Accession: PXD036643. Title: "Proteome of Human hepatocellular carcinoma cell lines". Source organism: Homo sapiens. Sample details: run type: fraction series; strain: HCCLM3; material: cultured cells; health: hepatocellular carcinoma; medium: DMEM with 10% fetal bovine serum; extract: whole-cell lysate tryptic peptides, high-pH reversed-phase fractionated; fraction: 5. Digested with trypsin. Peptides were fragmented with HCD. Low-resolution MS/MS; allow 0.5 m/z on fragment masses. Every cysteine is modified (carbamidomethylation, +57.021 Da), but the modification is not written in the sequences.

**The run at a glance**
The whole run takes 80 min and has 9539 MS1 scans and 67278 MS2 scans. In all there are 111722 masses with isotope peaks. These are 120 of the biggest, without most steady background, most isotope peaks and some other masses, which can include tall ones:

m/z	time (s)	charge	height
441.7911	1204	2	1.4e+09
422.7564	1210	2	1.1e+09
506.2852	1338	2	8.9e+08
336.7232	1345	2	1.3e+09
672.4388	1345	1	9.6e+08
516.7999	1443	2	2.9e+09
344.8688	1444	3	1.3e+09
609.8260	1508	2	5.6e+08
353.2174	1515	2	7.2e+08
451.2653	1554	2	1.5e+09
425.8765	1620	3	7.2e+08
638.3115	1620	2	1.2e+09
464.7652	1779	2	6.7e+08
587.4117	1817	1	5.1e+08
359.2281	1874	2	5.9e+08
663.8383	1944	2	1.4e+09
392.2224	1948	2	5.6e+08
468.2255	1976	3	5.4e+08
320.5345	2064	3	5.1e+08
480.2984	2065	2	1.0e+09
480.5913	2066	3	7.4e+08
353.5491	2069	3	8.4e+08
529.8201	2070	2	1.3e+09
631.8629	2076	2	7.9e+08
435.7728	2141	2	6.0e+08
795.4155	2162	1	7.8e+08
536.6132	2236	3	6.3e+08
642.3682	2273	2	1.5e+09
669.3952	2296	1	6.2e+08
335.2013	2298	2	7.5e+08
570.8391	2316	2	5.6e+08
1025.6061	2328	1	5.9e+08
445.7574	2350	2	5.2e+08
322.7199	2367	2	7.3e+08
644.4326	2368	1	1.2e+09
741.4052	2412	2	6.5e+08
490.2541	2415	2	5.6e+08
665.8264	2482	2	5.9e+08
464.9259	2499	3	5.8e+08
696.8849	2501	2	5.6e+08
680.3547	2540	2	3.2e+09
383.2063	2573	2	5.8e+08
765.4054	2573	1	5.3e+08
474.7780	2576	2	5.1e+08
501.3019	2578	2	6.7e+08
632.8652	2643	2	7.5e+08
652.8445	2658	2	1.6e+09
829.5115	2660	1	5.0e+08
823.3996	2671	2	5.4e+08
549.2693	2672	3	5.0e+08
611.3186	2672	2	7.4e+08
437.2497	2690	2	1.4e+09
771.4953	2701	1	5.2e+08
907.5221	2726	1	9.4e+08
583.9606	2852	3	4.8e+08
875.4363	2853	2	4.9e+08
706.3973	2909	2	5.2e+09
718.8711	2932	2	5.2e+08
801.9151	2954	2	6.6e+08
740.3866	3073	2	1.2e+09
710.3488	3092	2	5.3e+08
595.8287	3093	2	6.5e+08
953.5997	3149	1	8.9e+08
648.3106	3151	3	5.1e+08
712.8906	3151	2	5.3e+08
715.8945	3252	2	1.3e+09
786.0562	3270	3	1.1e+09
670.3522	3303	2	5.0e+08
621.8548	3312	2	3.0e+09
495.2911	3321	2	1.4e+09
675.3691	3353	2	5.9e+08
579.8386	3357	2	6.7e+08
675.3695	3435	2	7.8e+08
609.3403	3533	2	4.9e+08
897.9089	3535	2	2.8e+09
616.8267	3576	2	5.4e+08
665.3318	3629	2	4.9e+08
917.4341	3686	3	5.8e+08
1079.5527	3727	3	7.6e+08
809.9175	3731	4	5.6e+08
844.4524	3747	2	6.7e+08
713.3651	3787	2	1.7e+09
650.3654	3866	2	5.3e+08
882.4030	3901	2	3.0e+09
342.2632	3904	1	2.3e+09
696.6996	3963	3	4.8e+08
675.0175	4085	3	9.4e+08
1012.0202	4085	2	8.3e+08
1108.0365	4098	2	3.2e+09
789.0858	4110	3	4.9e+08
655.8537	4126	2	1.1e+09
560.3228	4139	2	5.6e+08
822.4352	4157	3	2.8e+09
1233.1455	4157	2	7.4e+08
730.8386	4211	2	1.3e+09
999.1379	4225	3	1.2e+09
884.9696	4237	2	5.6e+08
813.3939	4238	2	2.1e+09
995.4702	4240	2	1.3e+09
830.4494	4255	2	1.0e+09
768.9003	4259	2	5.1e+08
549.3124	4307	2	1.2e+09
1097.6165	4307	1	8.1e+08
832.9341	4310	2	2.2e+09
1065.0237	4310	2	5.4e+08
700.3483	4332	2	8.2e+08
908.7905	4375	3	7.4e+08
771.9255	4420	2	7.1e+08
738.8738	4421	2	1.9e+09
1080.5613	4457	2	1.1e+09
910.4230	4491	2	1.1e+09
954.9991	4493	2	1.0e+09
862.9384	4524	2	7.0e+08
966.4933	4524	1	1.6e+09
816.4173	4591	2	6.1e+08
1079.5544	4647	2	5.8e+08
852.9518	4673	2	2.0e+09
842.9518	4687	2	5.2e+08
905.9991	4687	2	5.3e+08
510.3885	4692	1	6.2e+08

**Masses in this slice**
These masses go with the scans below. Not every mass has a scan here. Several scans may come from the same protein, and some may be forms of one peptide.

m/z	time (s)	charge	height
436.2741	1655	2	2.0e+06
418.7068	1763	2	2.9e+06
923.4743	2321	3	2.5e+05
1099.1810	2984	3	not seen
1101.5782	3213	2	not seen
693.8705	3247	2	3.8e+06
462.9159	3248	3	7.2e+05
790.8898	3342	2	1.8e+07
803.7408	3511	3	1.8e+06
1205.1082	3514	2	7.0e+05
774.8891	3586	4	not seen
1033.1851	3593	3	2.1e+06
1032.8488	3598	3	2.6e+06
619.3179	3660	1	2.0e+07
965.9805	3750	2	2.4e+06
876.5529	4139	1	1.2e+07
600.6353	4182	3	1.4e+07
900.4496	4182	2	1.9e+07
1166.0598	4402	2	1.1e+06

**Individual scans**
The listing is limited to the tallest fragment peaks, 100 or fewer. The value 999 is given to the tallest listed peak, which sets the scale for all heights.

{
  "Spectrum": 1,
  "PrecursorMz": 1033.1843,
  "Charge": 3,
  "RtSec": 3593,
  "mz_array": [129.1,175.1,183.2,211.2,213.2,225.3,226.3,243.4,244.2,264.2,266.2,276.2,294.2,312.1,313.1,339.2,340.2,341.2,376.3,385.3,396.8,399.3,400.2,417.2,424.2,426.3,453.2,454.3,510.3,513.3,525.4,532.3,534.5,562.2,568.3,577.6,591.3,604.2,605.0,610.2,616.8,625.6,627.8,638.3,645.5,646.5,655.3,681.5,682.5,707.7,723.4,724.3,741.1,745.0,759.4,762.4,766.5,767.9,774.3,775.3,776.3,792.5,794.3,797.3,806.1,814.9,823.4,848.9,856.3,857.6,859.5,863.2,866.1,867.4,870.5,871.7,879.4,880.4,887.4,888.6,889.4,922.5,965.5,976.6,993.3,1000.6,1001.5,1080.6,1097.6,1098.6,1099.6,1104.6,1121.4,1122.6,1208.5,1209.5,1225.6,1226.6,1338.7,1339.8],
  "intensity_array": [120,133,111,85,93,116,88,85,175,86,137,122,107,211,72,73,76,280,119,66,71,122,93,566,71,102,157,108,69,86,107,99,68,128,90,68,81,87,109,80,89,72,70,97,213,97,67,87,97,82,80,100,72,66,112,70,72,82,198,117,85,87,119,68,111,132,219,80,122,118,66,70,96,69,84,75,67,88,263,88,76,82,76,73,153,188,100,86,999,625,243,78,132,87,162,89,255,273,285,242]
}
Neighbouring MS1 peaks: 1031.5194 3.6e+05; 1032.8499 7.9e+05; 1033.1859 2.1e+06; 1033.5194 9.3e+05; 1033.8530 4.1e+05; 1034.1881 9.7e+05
Assignments: 175.1 -> y1 +R, 417.2 -> y3 +QN, 532.3 -> y4 +D, 774.3 -> y6 +EL, 887.4 -> y7 +L, 1000.6 -> y8 +L, 1097.6 -> y9 +P, 1225.6 -> y10 +Q, 1338.7 -> y11 +I, 312.1 -> b3 +SSH, 513.3 -> b5 +SN, 856.3 -> b8 +QTN, 993.3 -> b9 +H, 1121.4 -> b10 +K, 759.4 -> b14++, 823.4 -> b15++ +Q, 880.4 -> b16++ +I, 1226.6 -> b22++, 965.5 -> a9, 399.3 -> b4 or y3-H2O, 775.3 -> y6 isotope, 888.6 -> y7 isotope, 1001.5 -> y8 isotope, 1098.6 -> y9 isotope, 1122.6 -> b10 isotope, 1339.8 -> y11 isotope
Assignment: SSHSNQTNHKPSPDQIIQPLLELDQNR at M+1 [almost certain]
Protein: ELKS/Rab6-interacting/CAST family member 1 (ERC1, Q8IUD2)

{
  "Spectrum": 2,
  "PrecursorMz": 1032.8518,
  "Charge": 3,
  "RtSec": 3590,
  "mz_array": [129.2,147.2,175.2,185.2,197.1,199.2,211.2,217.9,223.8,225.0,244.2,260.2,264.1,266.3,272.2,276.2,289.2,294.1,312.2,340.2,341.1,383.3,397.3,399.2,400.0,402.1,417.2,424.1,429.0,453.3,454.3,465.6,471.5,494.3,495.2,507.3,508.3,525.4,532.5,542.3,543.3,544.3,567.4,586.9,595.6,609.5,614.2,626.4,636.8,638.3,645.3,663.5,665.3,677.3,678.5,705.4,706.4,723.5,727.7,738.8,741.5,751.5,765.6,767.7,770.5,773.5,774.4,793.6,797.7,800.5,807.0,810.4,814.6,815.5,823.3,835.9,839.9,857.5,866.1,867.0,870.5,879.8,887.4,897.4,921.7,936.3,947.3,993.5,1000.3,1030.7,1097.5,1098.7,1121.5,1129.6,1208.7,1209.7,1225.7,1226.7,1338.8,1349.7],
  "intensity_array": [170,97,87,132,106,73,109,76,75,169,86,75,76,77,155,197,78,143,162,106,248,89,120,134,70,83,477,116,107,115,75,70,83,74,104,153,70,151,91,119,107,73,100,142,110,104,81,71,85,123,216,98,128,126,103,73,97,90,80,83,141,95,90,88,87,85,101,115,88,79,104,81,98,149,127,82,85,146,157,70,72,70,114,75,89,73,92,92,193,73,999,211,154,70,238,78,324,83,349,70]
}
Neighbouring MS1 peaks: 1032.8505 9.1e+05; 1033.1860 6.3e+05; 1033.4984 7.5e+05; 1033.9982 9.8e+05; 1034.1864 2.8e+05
Assignments: 289.2 -> y2 +NR, 417.2 -> y3 +Q, 645.3 -> y5 +LD, 774.4 -> y6 +E, 887.4 -> y7 +L, 1097.5 -> y9 +PL, 1225.7 -> y10 +Q, 1338.8 -> y11 +I, 1349.7 -> y23++, 312.2 -> b3 +SSH, 993.5 -> b9, 1121.5 -> b10 +K, 823.3 -> b15++, 879.8 -> b16++ +I, 870.5 -> y7-NH3, 294.1 -> b3-H2O, 495.2 -> b5-H2O, 814.6 -> b15-H2O++, 147.2 -> a2, 175.2 -> y1 or b2, 399.2 -> b4 or y3-H2O, 1000.3 -> y8 or b18++, 1098.7 -> y9 isotope
Assignment: SSHSNQTNHKPSPDQIIQPLLELDQNR [almost certain]
Protein: ELKS/Rab6-interacting/CAST family member 1 (ERC1, Q8IUD2)

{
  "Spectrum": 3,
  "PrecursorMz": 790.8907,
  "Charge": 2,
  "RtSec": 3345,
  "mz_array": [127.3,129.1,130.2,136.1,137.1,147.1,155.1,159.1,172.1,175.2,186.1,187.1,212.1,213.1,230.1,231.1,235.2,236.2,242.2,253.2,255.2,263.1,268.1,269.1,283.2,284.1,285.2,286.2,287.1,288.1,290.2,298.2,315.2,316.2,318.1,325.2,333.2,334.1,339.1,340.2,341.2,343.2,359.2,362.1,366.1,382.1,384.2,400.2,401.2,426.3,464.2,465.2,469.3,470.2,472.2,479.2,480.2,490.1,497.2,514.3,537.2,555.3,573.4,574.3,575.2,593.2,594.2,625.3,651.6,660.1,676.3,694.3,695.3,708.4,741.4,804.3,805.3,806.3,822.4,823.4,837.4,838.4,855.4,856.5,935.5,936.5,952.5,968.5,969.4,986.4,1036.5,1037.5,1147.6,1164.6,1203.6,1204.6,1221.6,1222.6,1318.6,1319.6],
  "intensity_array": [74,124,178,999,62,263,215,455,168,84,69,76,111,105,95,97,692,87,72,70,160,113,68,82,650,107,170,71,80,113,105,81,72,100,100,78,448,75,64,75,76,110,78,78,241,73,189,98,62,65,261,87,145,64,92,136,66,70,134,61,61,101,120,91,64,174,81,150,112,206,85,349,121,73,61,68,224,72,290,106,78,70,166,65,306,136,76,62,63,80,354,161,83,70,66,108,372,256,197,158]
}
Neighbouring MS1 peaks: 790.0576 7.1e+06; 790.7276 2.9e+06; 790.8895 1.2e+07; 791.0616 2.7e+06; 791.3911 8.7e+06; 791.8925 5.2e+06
Assignments: 147.1 -> y1 +K, 333.2 -> y2 +W, 464.2 -> y3 +M, 593.2 -> y4 +E, 694.3 -> y5 +T, 822.4 -> y6 +Q, 935.5 -> y7 +L, 1036.5 -> y8 +T, 1164.6 -> y9 +Q, 1221.6 -> y10 +G, 1318.6 -> y11 +P, 660.1 -> y11++, 263.1 -> b2 +VY, 129.1 -> y1-H2O, 315.2 -> y2-H2O, 316.2 -> y2-NH3, 676.3 -> y5-H2O, 804.3 -> y6-H2O, 805.3 -> y6-NH3, 1203.6 -> y10-H2O, 1204.6 -> y10-NH3, 235.2 -> a2, 136.1 -> imm Y, 159.1 -> imm W, 465.2 -> y3 isotope, 594.2 -> y4 isotope, 695.3 -> y5 isotope, 806.3 -> y6-NH3 isotope, 823.4 -> y6 isotope, 936.5 -> y7 isotope, 1037.5 -> y8 isotope, 1222.6 -> y10 isotope, 1319.6 -> y11 isotope
Assignment: VYPGQTLQTEMWK [almost certain]
Protein: Peroxisomal multifunctional enzyme type 2 (HSD17B4, P51659)

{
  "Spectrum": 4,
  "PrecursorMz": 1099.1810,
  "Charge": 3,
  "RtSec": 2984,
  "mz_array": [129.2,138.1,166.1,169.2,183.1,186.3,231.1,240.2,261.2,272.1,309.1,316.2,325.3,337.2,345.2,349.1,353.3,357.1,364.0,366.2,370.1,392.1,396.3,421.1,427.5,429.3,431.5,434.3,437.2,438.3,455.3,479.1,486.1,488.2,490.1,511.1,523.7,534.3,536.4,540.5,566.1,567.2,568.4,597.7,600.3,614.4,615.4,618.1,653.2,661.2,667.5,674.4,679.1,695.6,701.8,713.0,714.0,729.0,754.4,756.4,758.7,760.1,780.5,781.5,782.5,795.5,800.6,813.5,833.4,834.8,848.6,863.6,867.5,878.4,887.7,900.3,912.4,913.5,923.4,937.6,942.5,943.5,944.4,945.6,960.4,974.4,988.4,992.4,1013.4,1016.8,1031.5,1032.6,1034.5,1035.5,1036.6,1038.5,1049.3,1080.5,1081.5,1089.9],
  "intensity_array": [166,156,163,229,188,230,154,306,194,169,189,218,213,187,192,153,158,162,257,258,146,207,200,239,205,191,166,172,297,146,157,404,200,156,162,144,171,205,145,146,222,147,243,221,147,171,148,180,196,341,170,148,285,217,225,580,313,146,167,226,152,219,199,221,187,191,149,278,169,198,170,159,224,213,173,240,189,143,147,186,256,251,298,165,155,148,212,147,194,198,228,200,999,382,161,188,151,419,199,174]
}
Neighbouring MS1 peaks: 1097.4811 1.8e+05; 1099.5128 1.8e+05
Assignments: 392.1 -> y4, 479.1 -> y5 +S, 240.2 -> y5++, 988.4 -> y10, 1080.5 -> y33+++, 455.3 -> b6, 568.4 -> b7 +L, 944.4 -> b10 +CSE, 1031.5 -> b11 +S, 960.4 -> b20++, 366.2 -> b5-H2O, 437.2 -> b6-H2O, 1013.4 -> b11-H2O, 713.0 -> y22+++ or y7, 945.6 -> b10 isotope
Assignment: GSAPAALCSESQSPAFLGTSSSTLTSSPHSGTSK [more likely than not]
Protein: Bromodomain adjacent to zinc finger domain protein 2B (BAZ2B, Q9UIF8), if the peptide is right

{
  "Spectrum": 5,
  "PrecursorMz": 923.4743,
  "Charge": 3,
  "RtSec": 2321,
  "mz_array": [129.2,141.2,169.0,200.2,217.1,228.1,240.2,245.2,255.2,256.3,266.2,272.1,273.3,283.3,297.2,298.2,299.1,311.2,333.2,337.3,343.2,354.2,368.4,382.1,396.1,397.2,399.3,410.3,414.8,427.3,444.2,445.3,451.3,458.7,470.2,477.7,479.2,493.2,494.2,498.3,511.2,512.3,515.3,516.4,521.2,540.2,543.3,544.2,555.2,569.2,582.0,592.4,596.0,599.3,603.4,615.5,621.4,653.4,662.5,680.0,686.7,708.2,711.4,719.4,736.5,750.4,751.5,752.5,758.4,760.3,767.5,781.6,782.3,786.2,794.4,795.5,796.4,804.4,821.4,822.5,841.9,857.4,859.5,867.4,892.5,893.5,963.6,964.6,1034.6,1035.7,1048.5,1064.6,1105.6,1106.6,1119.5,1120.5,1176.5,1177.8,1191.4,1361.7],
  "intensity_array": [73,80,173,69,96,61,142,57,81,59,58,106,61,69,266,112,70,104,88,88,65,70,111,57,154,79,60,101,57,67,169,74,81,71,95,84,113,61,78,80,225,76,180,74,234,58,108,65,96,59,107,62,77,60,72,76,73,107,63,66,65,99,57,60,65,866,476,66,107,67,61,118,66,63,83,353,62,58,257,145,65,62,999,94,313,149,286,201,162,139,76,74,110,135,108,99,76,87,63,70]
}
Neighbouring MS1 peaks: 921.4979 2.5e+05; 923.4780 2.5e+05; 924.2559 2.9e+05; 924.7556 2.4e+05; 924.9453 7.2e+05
Assignments: no ion series assigned
Assignment: unknown

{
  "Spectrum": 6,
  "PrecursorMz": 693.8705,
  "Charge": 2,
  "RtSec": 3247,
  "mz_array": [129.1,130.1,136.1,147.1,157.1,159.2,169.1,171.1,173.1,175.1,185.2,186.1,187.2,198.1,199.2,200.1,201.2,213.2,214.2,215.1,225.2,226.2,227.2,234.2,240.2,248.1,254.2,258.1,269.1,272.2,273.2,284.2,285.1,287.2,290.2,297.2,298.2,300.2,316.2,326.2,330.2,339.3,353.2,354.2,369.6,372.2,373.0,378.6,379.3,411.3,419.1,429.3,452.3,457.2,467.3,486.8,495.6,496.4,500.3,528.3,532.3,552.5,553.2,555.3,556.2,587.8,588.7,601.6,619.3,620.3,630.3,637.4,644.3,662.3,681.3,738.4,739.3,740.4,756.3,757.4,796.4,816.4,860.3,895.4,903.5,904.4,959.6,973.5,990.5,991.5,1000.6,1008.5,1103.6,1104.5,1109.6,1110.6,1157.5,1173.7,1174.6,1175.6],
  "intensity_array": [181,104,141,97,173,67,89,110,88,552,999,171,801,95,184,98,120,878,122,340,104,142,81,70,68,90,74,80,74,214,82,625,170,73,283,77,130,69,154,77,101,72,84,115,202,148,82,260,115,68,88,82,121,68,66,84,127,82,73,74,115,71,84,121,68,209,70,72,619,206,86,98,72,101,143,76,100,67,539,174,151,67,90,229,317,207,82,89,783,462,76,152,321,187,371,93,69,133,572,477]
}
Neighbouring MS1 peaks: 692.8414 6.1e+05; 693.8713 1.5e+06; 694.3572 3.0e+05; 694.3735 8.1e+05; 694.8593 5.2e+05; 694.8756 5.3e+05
Assignments: 175.1 -> y1 +R, 290.2 -> y2 +D, 419.1 -> y3 +E, 532.3 -> y4 +L, 619.3 -> y5 +S, 756.3 -> y6 +H, 378.6 -> y6++, 903.5 -> y7 +F, 452.3 -> y7++, 990.5 -> y8 +S, 1103.6 -> y9 +L, 552.5 -> y9++, 1174.6 -> y10 +A, 587.8 -> y10++, 637.4 -> y11++ +V, 213.2 -> b2 +LV, 284.2 -> b3 +A, 157.1 -> y1-H2O, 272.2 -> y2-H2O, 738.4 -> y6-H2O, 739.3 -> y6-NH3, 973.5 -> y8-NH3, 1157.5 -> y10-NH3, 379.3 -> b4-H2O, 467.3 -> b5-NH3, 185.2 -> a2, 620.3 -> y5 isotope, 757.4 -> y6 isotope, 904.4 -> y7 isotope, 991.5 -> y8 isotope, 1104.5 -> y9 isotope, 1175.6 -> y10 isotope
Assignment: LVALSFHSLEDR [almost certain]
Protein: 12S rRNA N(4)-cytidine methyltransferase METTL15 (METTL15, A6NJ78)

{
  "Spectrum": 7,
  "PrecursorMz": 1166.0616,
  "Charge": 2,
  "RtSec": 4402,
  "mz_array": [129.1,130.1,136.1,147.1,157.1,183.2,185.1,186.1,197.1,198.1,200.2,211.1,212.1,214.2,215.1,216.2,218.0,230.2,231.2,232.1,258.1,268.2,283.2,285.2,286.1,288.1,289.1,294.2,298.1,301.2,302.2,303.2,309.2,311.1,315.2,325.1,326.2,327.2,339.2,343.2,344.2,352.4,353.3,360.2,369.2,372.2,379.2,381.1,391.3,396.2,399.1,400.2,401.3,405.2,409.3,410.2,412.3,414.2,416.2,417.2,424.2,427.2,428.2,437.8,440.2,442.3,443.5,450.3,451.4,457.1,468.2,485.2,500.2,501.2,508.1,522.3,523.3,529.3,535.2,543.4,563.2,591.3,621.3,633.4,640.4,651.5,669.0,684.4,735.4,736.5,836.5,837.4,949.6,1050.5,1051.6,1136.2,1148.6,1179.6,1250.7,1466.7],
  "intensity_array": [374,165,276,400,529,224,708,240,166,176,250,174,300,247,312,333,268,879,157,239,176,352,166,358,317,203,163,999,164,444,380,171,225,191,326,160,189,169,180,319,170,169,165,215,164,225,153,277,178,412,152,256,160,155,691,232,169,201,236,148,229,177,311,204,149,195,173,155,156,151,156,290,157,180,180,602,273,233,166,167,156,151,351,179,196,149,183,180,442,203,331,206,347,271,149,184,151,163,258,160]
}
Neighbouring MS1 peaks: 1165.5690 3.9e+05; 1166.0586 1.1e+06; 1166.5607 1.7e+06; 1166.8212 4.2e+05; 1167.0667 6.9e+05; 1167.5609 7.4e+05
Assignments: 147.1 -> y1 +K, 294.2 -> y2 +F, 409.3 -> y3 +D, 522.3 -> y4 +L, 621.3 -> y5 +V, 735.4 -> y6 +N, 836.5 -> y7 +T, 949.6 -> y8 +L, 1050.5 -> y9 +T, 1179.6 -> y10 +E, 1250.7 -> y11 +A, 1466.7 -> y13 +SE, 185.1 -> b2 +AL, 414.2 -> b4 +TQ, 485.2 -> b5 +A, 129.1 -> y1-H2O, 268.2 -> b3-H2O, 396.2 -> b4-H2O, 468.2 -> b5-NH3, 684.4 -> b7-H2O, 157.1 -> a2, 258.1 -> a3, 136.1 -> imm Y, 410.2 -> y3 isotope, 523.3 -> y4 isotope, 736.5 -> y6 isotope, 837.4 -> y7 isotope, 1051.6 -> y9 isotope
Assignment: ALTQACGYSEAETLTNVLDFK [almost certain]
Protein: Disco-interacting protein 2 homolog A (DIP2A, Q14689)

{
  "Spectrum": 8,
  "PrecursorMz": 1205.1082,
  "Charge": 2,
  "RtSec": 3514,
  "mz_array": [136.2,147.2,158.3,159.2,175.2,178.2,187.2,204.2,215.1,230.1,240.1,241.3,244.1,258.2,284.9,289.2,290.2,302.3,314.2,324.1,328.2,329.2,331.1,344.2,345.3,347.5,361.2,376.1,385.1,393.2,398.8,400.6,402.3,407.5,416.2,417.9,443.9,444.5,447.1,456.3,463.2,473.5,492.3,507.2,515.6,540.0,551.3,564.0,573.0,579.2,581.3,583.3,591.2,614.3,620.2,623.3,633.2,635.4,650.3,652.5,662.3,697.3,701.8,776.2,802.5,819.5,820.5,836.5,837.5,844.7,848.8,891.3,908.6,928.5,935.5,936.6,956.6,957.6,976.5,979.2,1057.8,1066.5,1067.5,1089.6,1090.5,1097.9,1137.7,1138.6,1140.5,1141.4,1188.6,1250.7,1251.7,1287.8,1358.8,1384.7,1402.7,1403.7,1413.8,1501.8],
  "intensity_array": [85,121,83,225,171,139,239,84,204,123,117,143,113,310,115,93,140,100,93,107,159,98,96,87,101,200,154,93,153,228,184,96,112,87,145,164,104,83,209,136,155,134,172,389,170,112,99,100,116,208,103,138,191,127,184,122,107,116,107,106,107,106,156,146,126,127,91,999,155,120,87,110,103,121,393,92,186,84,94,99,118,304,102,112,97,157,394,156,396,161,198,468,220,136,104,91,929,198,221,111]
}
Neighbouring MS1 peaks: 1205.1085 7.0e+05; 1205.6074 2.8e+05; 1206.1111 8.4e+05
Assignments: 147.2 -> y1 +K, 507.2 -> y4 +CAE, 620.2 -> y5 +I, 215.1 -> b2 +TL, 328.2 -> b3 +L, 583.3 -> b5 +VR, 956.6 -> b8 +PYI, 1057.8 -> b9 +T, 1287.8 -> b11 +TE, 1402.7 -> b12 +D, 1501.8 -> b13 +V, 258.2 -> y2-H2O, 1140.5 -> b10-H2O, 1384.7 -> b12-H2O, 187.2 -> a2, 652.5 -> a6, 928.5 -> a8, 136.2 -> imm Y, 957.6 -> b8 isotope, 1141.4 -> b10-H2O isotope, 1403.7 -> b12 isotope
Assignment: TLLVRPYITTEDVCQICAEK [almost certain]
Protein: Ras and Rab interactor 2 (RIN2, Q8WYP3)

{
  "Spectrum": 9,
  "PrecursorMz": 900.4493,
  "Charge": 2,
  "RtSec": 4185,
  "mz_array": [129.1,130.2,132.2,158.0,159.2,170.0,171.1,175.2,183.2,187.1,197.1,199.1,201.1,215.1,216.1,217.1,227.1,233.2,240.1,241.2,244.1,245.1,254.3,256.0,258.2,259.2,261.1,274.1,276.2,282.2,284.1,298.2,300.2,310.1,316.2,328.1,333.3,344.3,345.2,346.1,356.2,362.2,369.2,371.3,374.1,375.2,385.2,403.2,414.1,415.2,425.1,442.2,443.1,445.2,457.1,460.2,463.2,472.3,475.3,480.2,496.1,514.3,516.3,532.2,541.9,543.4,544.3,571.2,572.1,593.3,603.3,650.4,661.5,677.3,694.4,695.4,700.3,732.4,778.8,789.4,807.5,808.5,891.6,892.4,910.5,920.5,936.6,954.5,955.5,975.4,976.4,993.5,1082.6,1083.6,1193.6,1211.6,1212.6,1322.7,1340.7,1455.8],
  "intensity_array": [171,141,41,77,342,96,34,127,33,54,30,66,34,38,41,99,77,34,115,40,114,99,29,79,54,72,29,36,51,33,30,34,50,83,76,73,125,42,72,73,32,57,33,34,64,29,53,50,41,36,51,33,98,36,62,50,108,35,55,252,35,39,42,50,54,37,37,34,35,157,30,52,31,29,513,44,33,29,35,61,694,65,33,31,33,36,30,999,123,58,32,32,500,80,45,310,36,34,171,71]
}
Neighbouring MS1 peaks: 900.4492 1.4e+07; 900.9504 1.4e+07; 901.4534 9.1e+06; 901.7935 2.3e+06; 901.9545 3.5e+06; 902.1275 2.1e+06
Assignments: 175.2 -> y1 +R, 276.2 -> y2 +T, 333.3 -> y3 +G, 480.2 -> y4 +F, 593.3 -> y5 +I, 694.4 -> y6 +T, 807.5 -> y7 +I, 954.5 -> y8 +F, 1082.6 -> y9 +K, 1211.6 -> y10 +E, 1340.7 -> y11 +E, 1455.8 -> y12 +D, 244.1 -> b2 +WG, 345.2 -> b3 +T, 460.2 -> b4 +D, 993.5 -> b8, 258.2 -> y2-H2O, 259.2 -> y2-NH3, 316.2 -> y3-NH3, 463.2 -> y4-NH3, 789.4 -> y7-H2O, 936.6 -> y8-H2O, 1193.6 -> y10-H2O, 1322.7 -> y11-H2O, 442.2 -> b4-H2O, 443.1 -> b4-NH3, 571.2 -> b5-H2O, 700.3 -> b6-H2O, 975.4 -> b8-H2O, 216.1 -> a2, 695.4 -> y6 isotope, 808.5 -> y7 isotope, 955.5 -> y8 isotope, 1083.6 -> y9 isotope, 1212.6 -> y10 isotope
Assignment: WGTDEEKFITIFGTR [almost certain]
Protein: Annexin A5 (ANXA5, P08758)

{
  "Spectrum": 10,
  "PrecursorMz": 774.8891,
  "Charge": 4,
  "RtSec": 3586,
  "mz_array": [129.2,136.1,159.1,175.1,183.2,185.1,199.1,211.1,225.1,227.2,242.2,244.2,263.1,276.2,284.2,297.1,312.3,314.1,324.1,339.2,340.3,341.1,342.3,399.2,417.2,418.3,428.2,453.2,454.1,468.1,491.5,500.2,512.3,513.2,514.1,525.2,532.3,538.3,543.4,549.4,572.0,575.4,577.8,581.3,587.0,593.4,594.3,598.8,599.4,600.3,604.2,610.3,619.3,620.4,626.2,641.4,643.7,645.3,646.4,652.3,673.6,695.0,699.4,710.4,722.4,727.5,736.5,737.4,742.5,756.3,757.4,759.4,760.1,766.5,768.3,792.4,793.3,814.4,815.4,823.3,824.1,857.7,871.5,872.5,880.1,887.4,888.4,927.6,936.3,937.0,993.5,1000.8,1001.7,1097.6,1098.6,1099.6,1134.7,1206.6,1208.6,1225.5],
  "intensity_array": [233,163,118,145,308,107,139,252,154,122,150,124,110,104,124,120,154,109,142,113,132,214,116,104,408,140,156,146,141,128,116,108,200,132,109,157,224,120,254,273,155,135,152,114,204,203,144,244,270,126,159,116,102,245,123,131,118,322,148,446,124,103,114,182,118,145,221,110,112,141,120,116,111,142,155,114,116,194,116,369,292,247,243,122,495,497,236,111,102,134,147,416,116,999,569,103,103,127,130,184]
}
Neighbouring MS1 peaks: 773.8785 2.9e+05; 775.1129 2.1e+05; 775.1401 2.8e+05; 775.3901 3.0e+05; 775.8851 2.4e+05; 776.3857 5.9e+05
The same neutral mass as scan 2, in a different charge state and at about the same time. Shared peaks include scan 2's b9, b15++, b16++, y3, y5, y7 and y9.
Assignments: 417.2 -> y3 +QNR, 532.3 -> y4 +D, 645.3 -> y5 +L, 887.4 -> y7 +LE, 1097.6 -> y9 +PL, 399.2 -> b4, 993.5 -> b9, 759.4 -> b14++, 823.3 -> b15++ +Q, 880.1 -> b16++ +I, 1000.8 -> b18++ +IQ, 756.3 -> y6-H2O, 1208.6 -> y10-NH3, 284.2 -> a3, 175.1 -> y1 or b2, 418.3 -> y3 isotope, 646.4 -> y5 isotope, 888.4 -> y7 isotope, 1098.6 -> y9 isotope
Assignment: SSHSNQTNHKPSPDQIIQPLLELDQNR [almost certain]
Protein: ELKS/Rab6-interacting/CAST family member 1 (ERC1, Q8IUD2)

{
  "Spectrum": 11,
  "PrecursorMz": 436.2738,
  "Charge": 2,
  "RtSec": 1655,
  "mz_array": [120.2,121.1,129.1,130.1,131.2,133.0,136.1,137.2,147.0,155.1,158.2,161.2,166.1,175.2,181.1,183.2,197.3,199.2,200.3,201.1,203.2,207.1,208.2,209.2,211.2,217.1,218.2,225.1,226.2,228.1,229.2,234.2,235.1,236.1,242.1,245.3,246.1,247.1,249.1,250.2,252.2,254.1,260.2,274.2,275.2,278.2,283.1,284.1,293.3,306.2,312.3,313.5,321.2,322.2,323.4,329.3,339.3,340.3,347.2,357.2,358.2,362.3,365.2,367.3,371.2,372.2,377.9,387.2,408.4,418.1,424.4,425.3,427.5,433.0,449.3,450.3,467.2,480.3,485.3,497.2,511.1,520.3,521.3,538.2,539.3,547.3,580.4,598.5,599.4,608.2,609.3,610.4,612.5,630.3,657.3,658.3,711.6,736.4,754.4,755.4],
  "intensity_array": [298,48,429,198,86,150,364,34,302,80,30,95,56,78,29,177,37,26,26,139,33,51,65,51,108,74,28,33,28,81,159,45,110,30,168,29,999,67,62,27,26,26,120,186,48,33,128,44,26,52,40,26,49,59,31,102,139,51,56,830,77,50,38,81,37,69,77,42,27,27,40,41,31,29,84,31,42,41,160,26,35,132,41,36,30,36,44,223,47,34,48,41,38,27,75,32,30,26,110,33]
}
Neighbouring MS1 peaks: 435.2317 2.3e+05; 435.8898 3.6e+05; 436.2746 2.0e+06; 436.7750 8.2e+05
Assignments: 147.0 -> y1 +K, 260.2 -> y2 +L, 357.2 -> y3 +P, 485.3 -> y4 +K, 598.5 -> y5 +L, 274.2 -> b2 +CI, 387.2 -> b3 +L, 129.1 -> y1-H2O, 242.1 -> y2-H2O, 339.3 -> y3-H2O, 133.0 -> a1, 246.1 -> a2, 358.2 -> y3 isotope, 599.4 -> y5 isotope
Assignment: CILKPLK [almost certain]
Protein: Ras and Rab interactor 2 (RIN2, Q8WYP3)

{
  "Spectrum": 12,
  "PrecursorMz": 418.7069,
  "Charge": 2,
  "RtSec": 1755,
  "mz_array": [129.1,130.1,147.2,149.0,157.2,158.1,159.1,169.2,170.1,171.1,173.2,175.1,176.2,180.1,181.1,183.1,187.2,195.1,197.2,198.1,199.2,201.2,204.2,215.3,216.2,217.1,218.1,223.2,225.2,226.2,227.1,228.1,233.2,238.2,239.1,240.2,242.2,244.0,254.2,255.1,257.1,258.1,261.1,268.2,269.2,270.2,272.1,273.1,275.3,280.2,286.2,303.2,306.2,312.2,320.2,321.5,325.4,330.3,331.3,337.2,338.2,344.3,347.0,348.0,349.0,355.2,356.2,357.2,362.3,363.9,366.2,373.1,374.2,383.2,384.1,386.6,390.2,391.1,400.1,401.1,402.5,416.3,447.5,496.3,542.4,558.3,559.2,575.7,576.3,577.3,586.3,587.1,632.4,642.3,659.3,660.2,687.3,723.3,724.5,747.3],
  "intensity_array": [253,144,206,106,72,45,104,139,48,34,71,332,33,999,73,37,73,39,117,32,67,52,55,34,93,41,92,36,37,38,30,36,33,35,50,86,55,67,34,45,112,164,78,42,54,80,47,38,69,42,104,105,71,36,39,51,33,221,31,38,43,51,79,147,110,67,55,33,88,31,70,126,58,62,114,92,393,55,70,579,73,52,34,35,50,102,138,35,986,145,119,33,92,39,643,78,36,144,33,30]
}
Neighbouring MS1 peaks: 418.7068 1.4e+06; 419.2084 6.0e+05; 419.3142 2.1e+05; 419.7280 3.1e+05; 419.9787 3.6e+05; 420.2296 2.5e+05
Assignments: 147.2 -> y1 +K, 216.2 -> b2 +KS, 303.2 -> b3 +S, 576.3 -> b6 +SGE, 129.1 -> y1-H2O, 199.2 -> b2-NH3, 286.2 -> b3-NH3, 558.3 -> b6-H2O, 559.2 -> b6-NH3, 275.3 -> a3, 373.1 -> b4-NH3 or y3-NH3, 390.2 -> y3 or b4, 577.3 -> b6 isotope
Assignment: KSSSGENK [highly likely]
Protein: DNA polymerase delta subunit 3 (POLD3, Q15054)

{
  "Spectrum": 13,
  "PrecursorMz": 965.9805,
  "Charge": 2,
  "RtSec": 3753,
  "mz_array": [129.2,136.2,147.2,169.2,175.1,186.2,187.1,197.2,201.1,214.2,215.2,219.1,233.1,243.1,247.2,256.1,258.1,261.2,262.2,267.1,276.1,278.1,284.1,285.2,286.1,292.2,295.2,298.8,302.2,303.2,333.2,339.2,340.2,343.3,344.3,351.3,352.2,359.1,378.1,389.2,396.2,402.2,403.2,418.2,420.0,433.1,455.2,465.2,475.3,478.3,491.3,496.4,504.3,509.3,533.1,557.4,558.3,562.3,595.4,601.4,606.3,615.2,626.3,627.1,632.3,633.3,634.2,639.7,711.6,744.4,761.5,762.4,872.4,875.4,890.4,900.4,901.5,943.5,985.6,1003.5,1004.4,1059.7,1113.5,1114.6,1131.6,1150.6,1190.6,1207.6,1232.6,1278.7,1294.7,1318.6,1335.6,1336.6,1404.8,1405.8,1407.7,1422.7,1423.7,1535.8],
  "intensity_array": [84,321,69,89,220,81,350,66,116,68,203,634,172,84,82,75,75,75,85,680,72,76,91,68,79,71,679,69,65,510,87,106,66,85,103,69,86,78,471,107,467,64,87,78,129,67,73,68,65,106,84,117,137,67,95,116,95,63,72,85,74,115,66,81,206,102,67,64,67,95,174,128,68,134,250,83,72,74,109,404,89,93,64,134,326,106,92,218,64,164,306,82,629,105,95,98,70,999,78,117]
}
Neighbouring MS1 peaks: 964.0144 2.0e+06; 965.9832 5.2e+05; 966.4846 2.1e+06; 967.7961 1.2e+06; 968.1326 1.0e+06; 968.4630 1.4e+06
Assignments: no ion series assigned
Assignment: unassigned

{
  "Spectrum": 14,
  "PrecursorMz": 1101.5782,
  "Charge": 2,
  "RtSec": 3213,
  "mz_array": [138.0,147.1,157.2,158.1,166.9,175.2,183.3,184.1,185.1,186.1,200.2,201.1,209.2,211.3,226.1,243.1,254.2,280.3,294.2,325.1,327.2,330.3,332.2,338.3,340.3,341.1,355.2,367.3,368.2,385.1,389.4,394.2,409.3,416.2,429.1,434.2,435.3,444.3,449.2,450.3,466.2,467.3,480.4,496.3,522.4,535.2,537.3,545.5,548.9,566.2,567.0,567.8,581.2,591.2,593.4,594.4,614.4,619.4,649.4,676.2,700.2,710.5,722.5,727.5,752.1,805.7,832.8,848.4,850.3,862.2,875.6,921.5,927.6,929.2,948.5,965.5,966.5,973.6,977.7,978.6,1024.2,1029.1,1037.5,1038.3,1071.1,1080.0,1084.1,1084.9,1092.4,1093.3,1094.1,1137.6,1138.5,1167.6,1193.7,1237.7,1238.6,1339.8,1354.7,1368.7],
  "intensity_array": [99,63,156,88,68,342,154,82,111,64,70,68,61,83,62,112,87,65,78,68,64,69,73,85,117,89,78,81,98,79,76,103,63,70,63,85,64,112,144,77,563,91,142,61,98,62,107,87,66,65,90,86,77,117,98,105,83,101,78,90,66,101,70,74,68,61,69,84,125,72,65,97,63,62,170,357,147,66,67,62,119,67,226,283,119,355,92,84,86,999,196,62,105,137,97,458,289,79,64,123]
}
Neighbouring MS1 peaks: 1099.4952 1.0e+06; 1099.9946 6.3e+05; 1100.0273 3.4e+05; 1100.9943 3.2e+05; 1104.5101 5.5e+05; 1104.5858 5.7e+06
Assignments: 175.2 -> y1 +R, 522.4 -> y4 +ALY, 593.4 -> y5 +A, 1237.7 -> y11, 727.5 -> y13++ +TD, 254.2 -> b2 +RP, 466.2 -> b4 +PD, 537.3 -> b5 +A, 965.5 -> b9, 1167.6 -> b11 +TT, 157.2 -> y1-H2O, 434.2 -> y3-NH3, 449.2 -> b4-NH3, 226.1 -> a2, 1339.8 -> a13, 619.4 -> b6-NH3 or y11++, 948.5 -> y8 or b9-NH3, 467.3 -> b4 isotope, 966.5 -> b9 isotope, 1238.6 -> y11 isotope
Assignment: RPPDAVLTDTTSLNQAALYR [almost certain]
Protein: Peroxisomal multifunctional enzyme type 2 (HSD17B4, P51659)

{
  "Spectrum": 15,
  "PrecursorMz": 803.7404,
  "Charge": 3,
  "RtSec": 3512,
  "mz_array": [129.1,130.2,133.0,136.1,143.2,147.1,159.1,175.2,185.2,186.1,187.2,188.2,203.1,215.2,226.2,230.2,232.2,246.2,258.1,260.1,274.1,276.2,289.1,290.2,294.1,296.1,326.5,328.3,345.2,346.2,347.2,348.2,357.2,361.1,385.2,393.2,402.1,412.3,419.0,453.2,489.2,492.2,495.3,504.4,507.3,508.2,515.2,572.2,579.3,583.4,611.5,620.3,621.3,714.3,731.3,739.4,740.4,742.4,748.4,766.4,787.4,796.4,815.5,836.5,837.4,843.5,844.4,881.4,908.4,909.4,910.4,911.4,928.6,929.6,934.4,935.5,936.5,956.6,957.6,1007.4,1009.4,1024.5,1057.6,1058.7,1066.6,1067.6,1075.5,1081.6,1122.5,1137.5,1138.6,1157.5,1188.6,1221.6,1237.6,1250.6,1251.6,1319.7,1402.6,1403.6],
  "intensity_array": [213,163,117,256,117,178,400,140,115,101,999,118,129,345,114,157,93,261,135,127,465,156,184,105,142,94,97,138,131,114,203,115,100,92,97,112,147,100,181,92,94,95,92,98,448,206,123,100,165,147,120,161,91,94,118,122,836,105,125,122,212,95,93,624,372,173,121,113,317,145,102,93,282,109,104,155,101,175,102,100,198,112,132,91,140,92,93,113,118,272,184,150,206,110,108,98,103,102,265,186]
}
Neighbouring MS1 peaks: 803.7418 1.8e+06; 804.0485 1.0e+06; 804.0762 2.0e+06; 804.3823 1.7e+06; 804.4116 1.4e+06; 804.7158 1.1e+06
Same neutral mass as scan 8, in a different charge state and at about the same time. Shared peaks include scan 8's b2, b3, b5, b8, b9, y1, y4 and y5.
Assignments: 147.1 -> y1 +K, 276.2 -> y2 +E, 347.2 -> y3 +A, 507.3 -> y4 +C, 620.3 -> y5 +I, 748.4 -> y6 +Q, 908.4 -> y7 +C, 1007.4 -> y8 +V, 504.4 -> y8++, 1122.5 -> y9 +D, 1251.6 -> y10 +E, 215.2 -> b2 +TL, 328.3 -> b3 +L, 583.4 -> b5 +VR, 843.5 -> b7 +PY, 956.6 -> b8 +I, 1057.6 -> b9 +T, 129.1 -> y1-H2O, 258.1 -> y2-H2O, 489.2 -> y4-H2O, 731.3 -> y6-NH3, 187.2 -> a2, 815.5 -> a7, 928.6 -> a8, 136.1 -> imm Y, 508.2 -> y4 isotope, 844.4 -> b7 isotope, 909.4 -> y7 isotope, 957.6 -> b8 isotope, 1058.7 -> b9 isotope
Assignment: TLLVRPYITTEDVCQICAEK [almost certain]
Protein: Ras and Rab interactor 2 (RIN2, Q8WYP3)

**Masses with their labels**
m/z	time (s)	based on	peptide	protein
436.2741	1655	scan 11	CILKPLK	RIN2
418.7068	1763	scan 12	KSSSGENK	POLD3
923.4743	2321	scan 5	unknown	-
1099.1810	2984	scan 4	GSAPAALCSESQSPAFLGTSSSTLTSSPHSGTSK (uncertain)	BAZ2B, if the peptide is right
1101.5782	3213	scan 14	RPPDAVLTDTTSLNQAALYR	HSD17B4
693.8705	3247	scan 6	LVALSFHSLEDR	METTL15
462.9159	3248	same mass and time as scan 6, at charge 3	LVALSFHSLEDR	METTL15
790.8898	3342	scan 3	VYPGQTLQTEMWK	HSD17B4
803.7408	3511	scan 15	TLLVRPYITTEDVCQICAEK	RIN2
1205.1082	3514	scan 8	TLLVRPYITTEDVCQICAEK	RIN2
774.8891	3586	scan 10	SSHSNQTNHKPSPDQIIQPLLELDQNR	ERC1
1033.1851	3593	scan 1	SSHSNQTNHKPSPDQIIQPLLELDQNR at M+1	ERC1
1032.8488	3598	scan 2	SSHSNQTNHKPSPDQIIQPLLELDQNR	ERC1
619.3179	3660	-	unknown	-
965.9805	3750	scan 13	unknown	-
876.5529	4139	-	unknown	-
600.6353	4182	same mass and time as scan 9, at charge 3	WGTDEEKFITIFGTR	ANXA5
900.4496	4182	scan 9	WGTDEEKFITIFGTR	ANXA5
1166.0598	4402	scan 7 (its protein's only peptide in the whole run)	ALTQACGYSEAETLTNVLDFK	DIP2A (rests on one peptide)

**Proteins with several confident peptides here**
- Scans 3 and 14: 2 peptides of Peroxisomal multifunctional enzyme type 2 (HSD17B4, P51659). These scans cover residues 487-506 and 567-579 of its 736 residues.
- Scans 8, 11 and 15: 2 peptides of Ras and Rab interactor 2 (RIN2, Q8WYP3). These scans cover residues 598-604 and 806-825 of its 895 residues.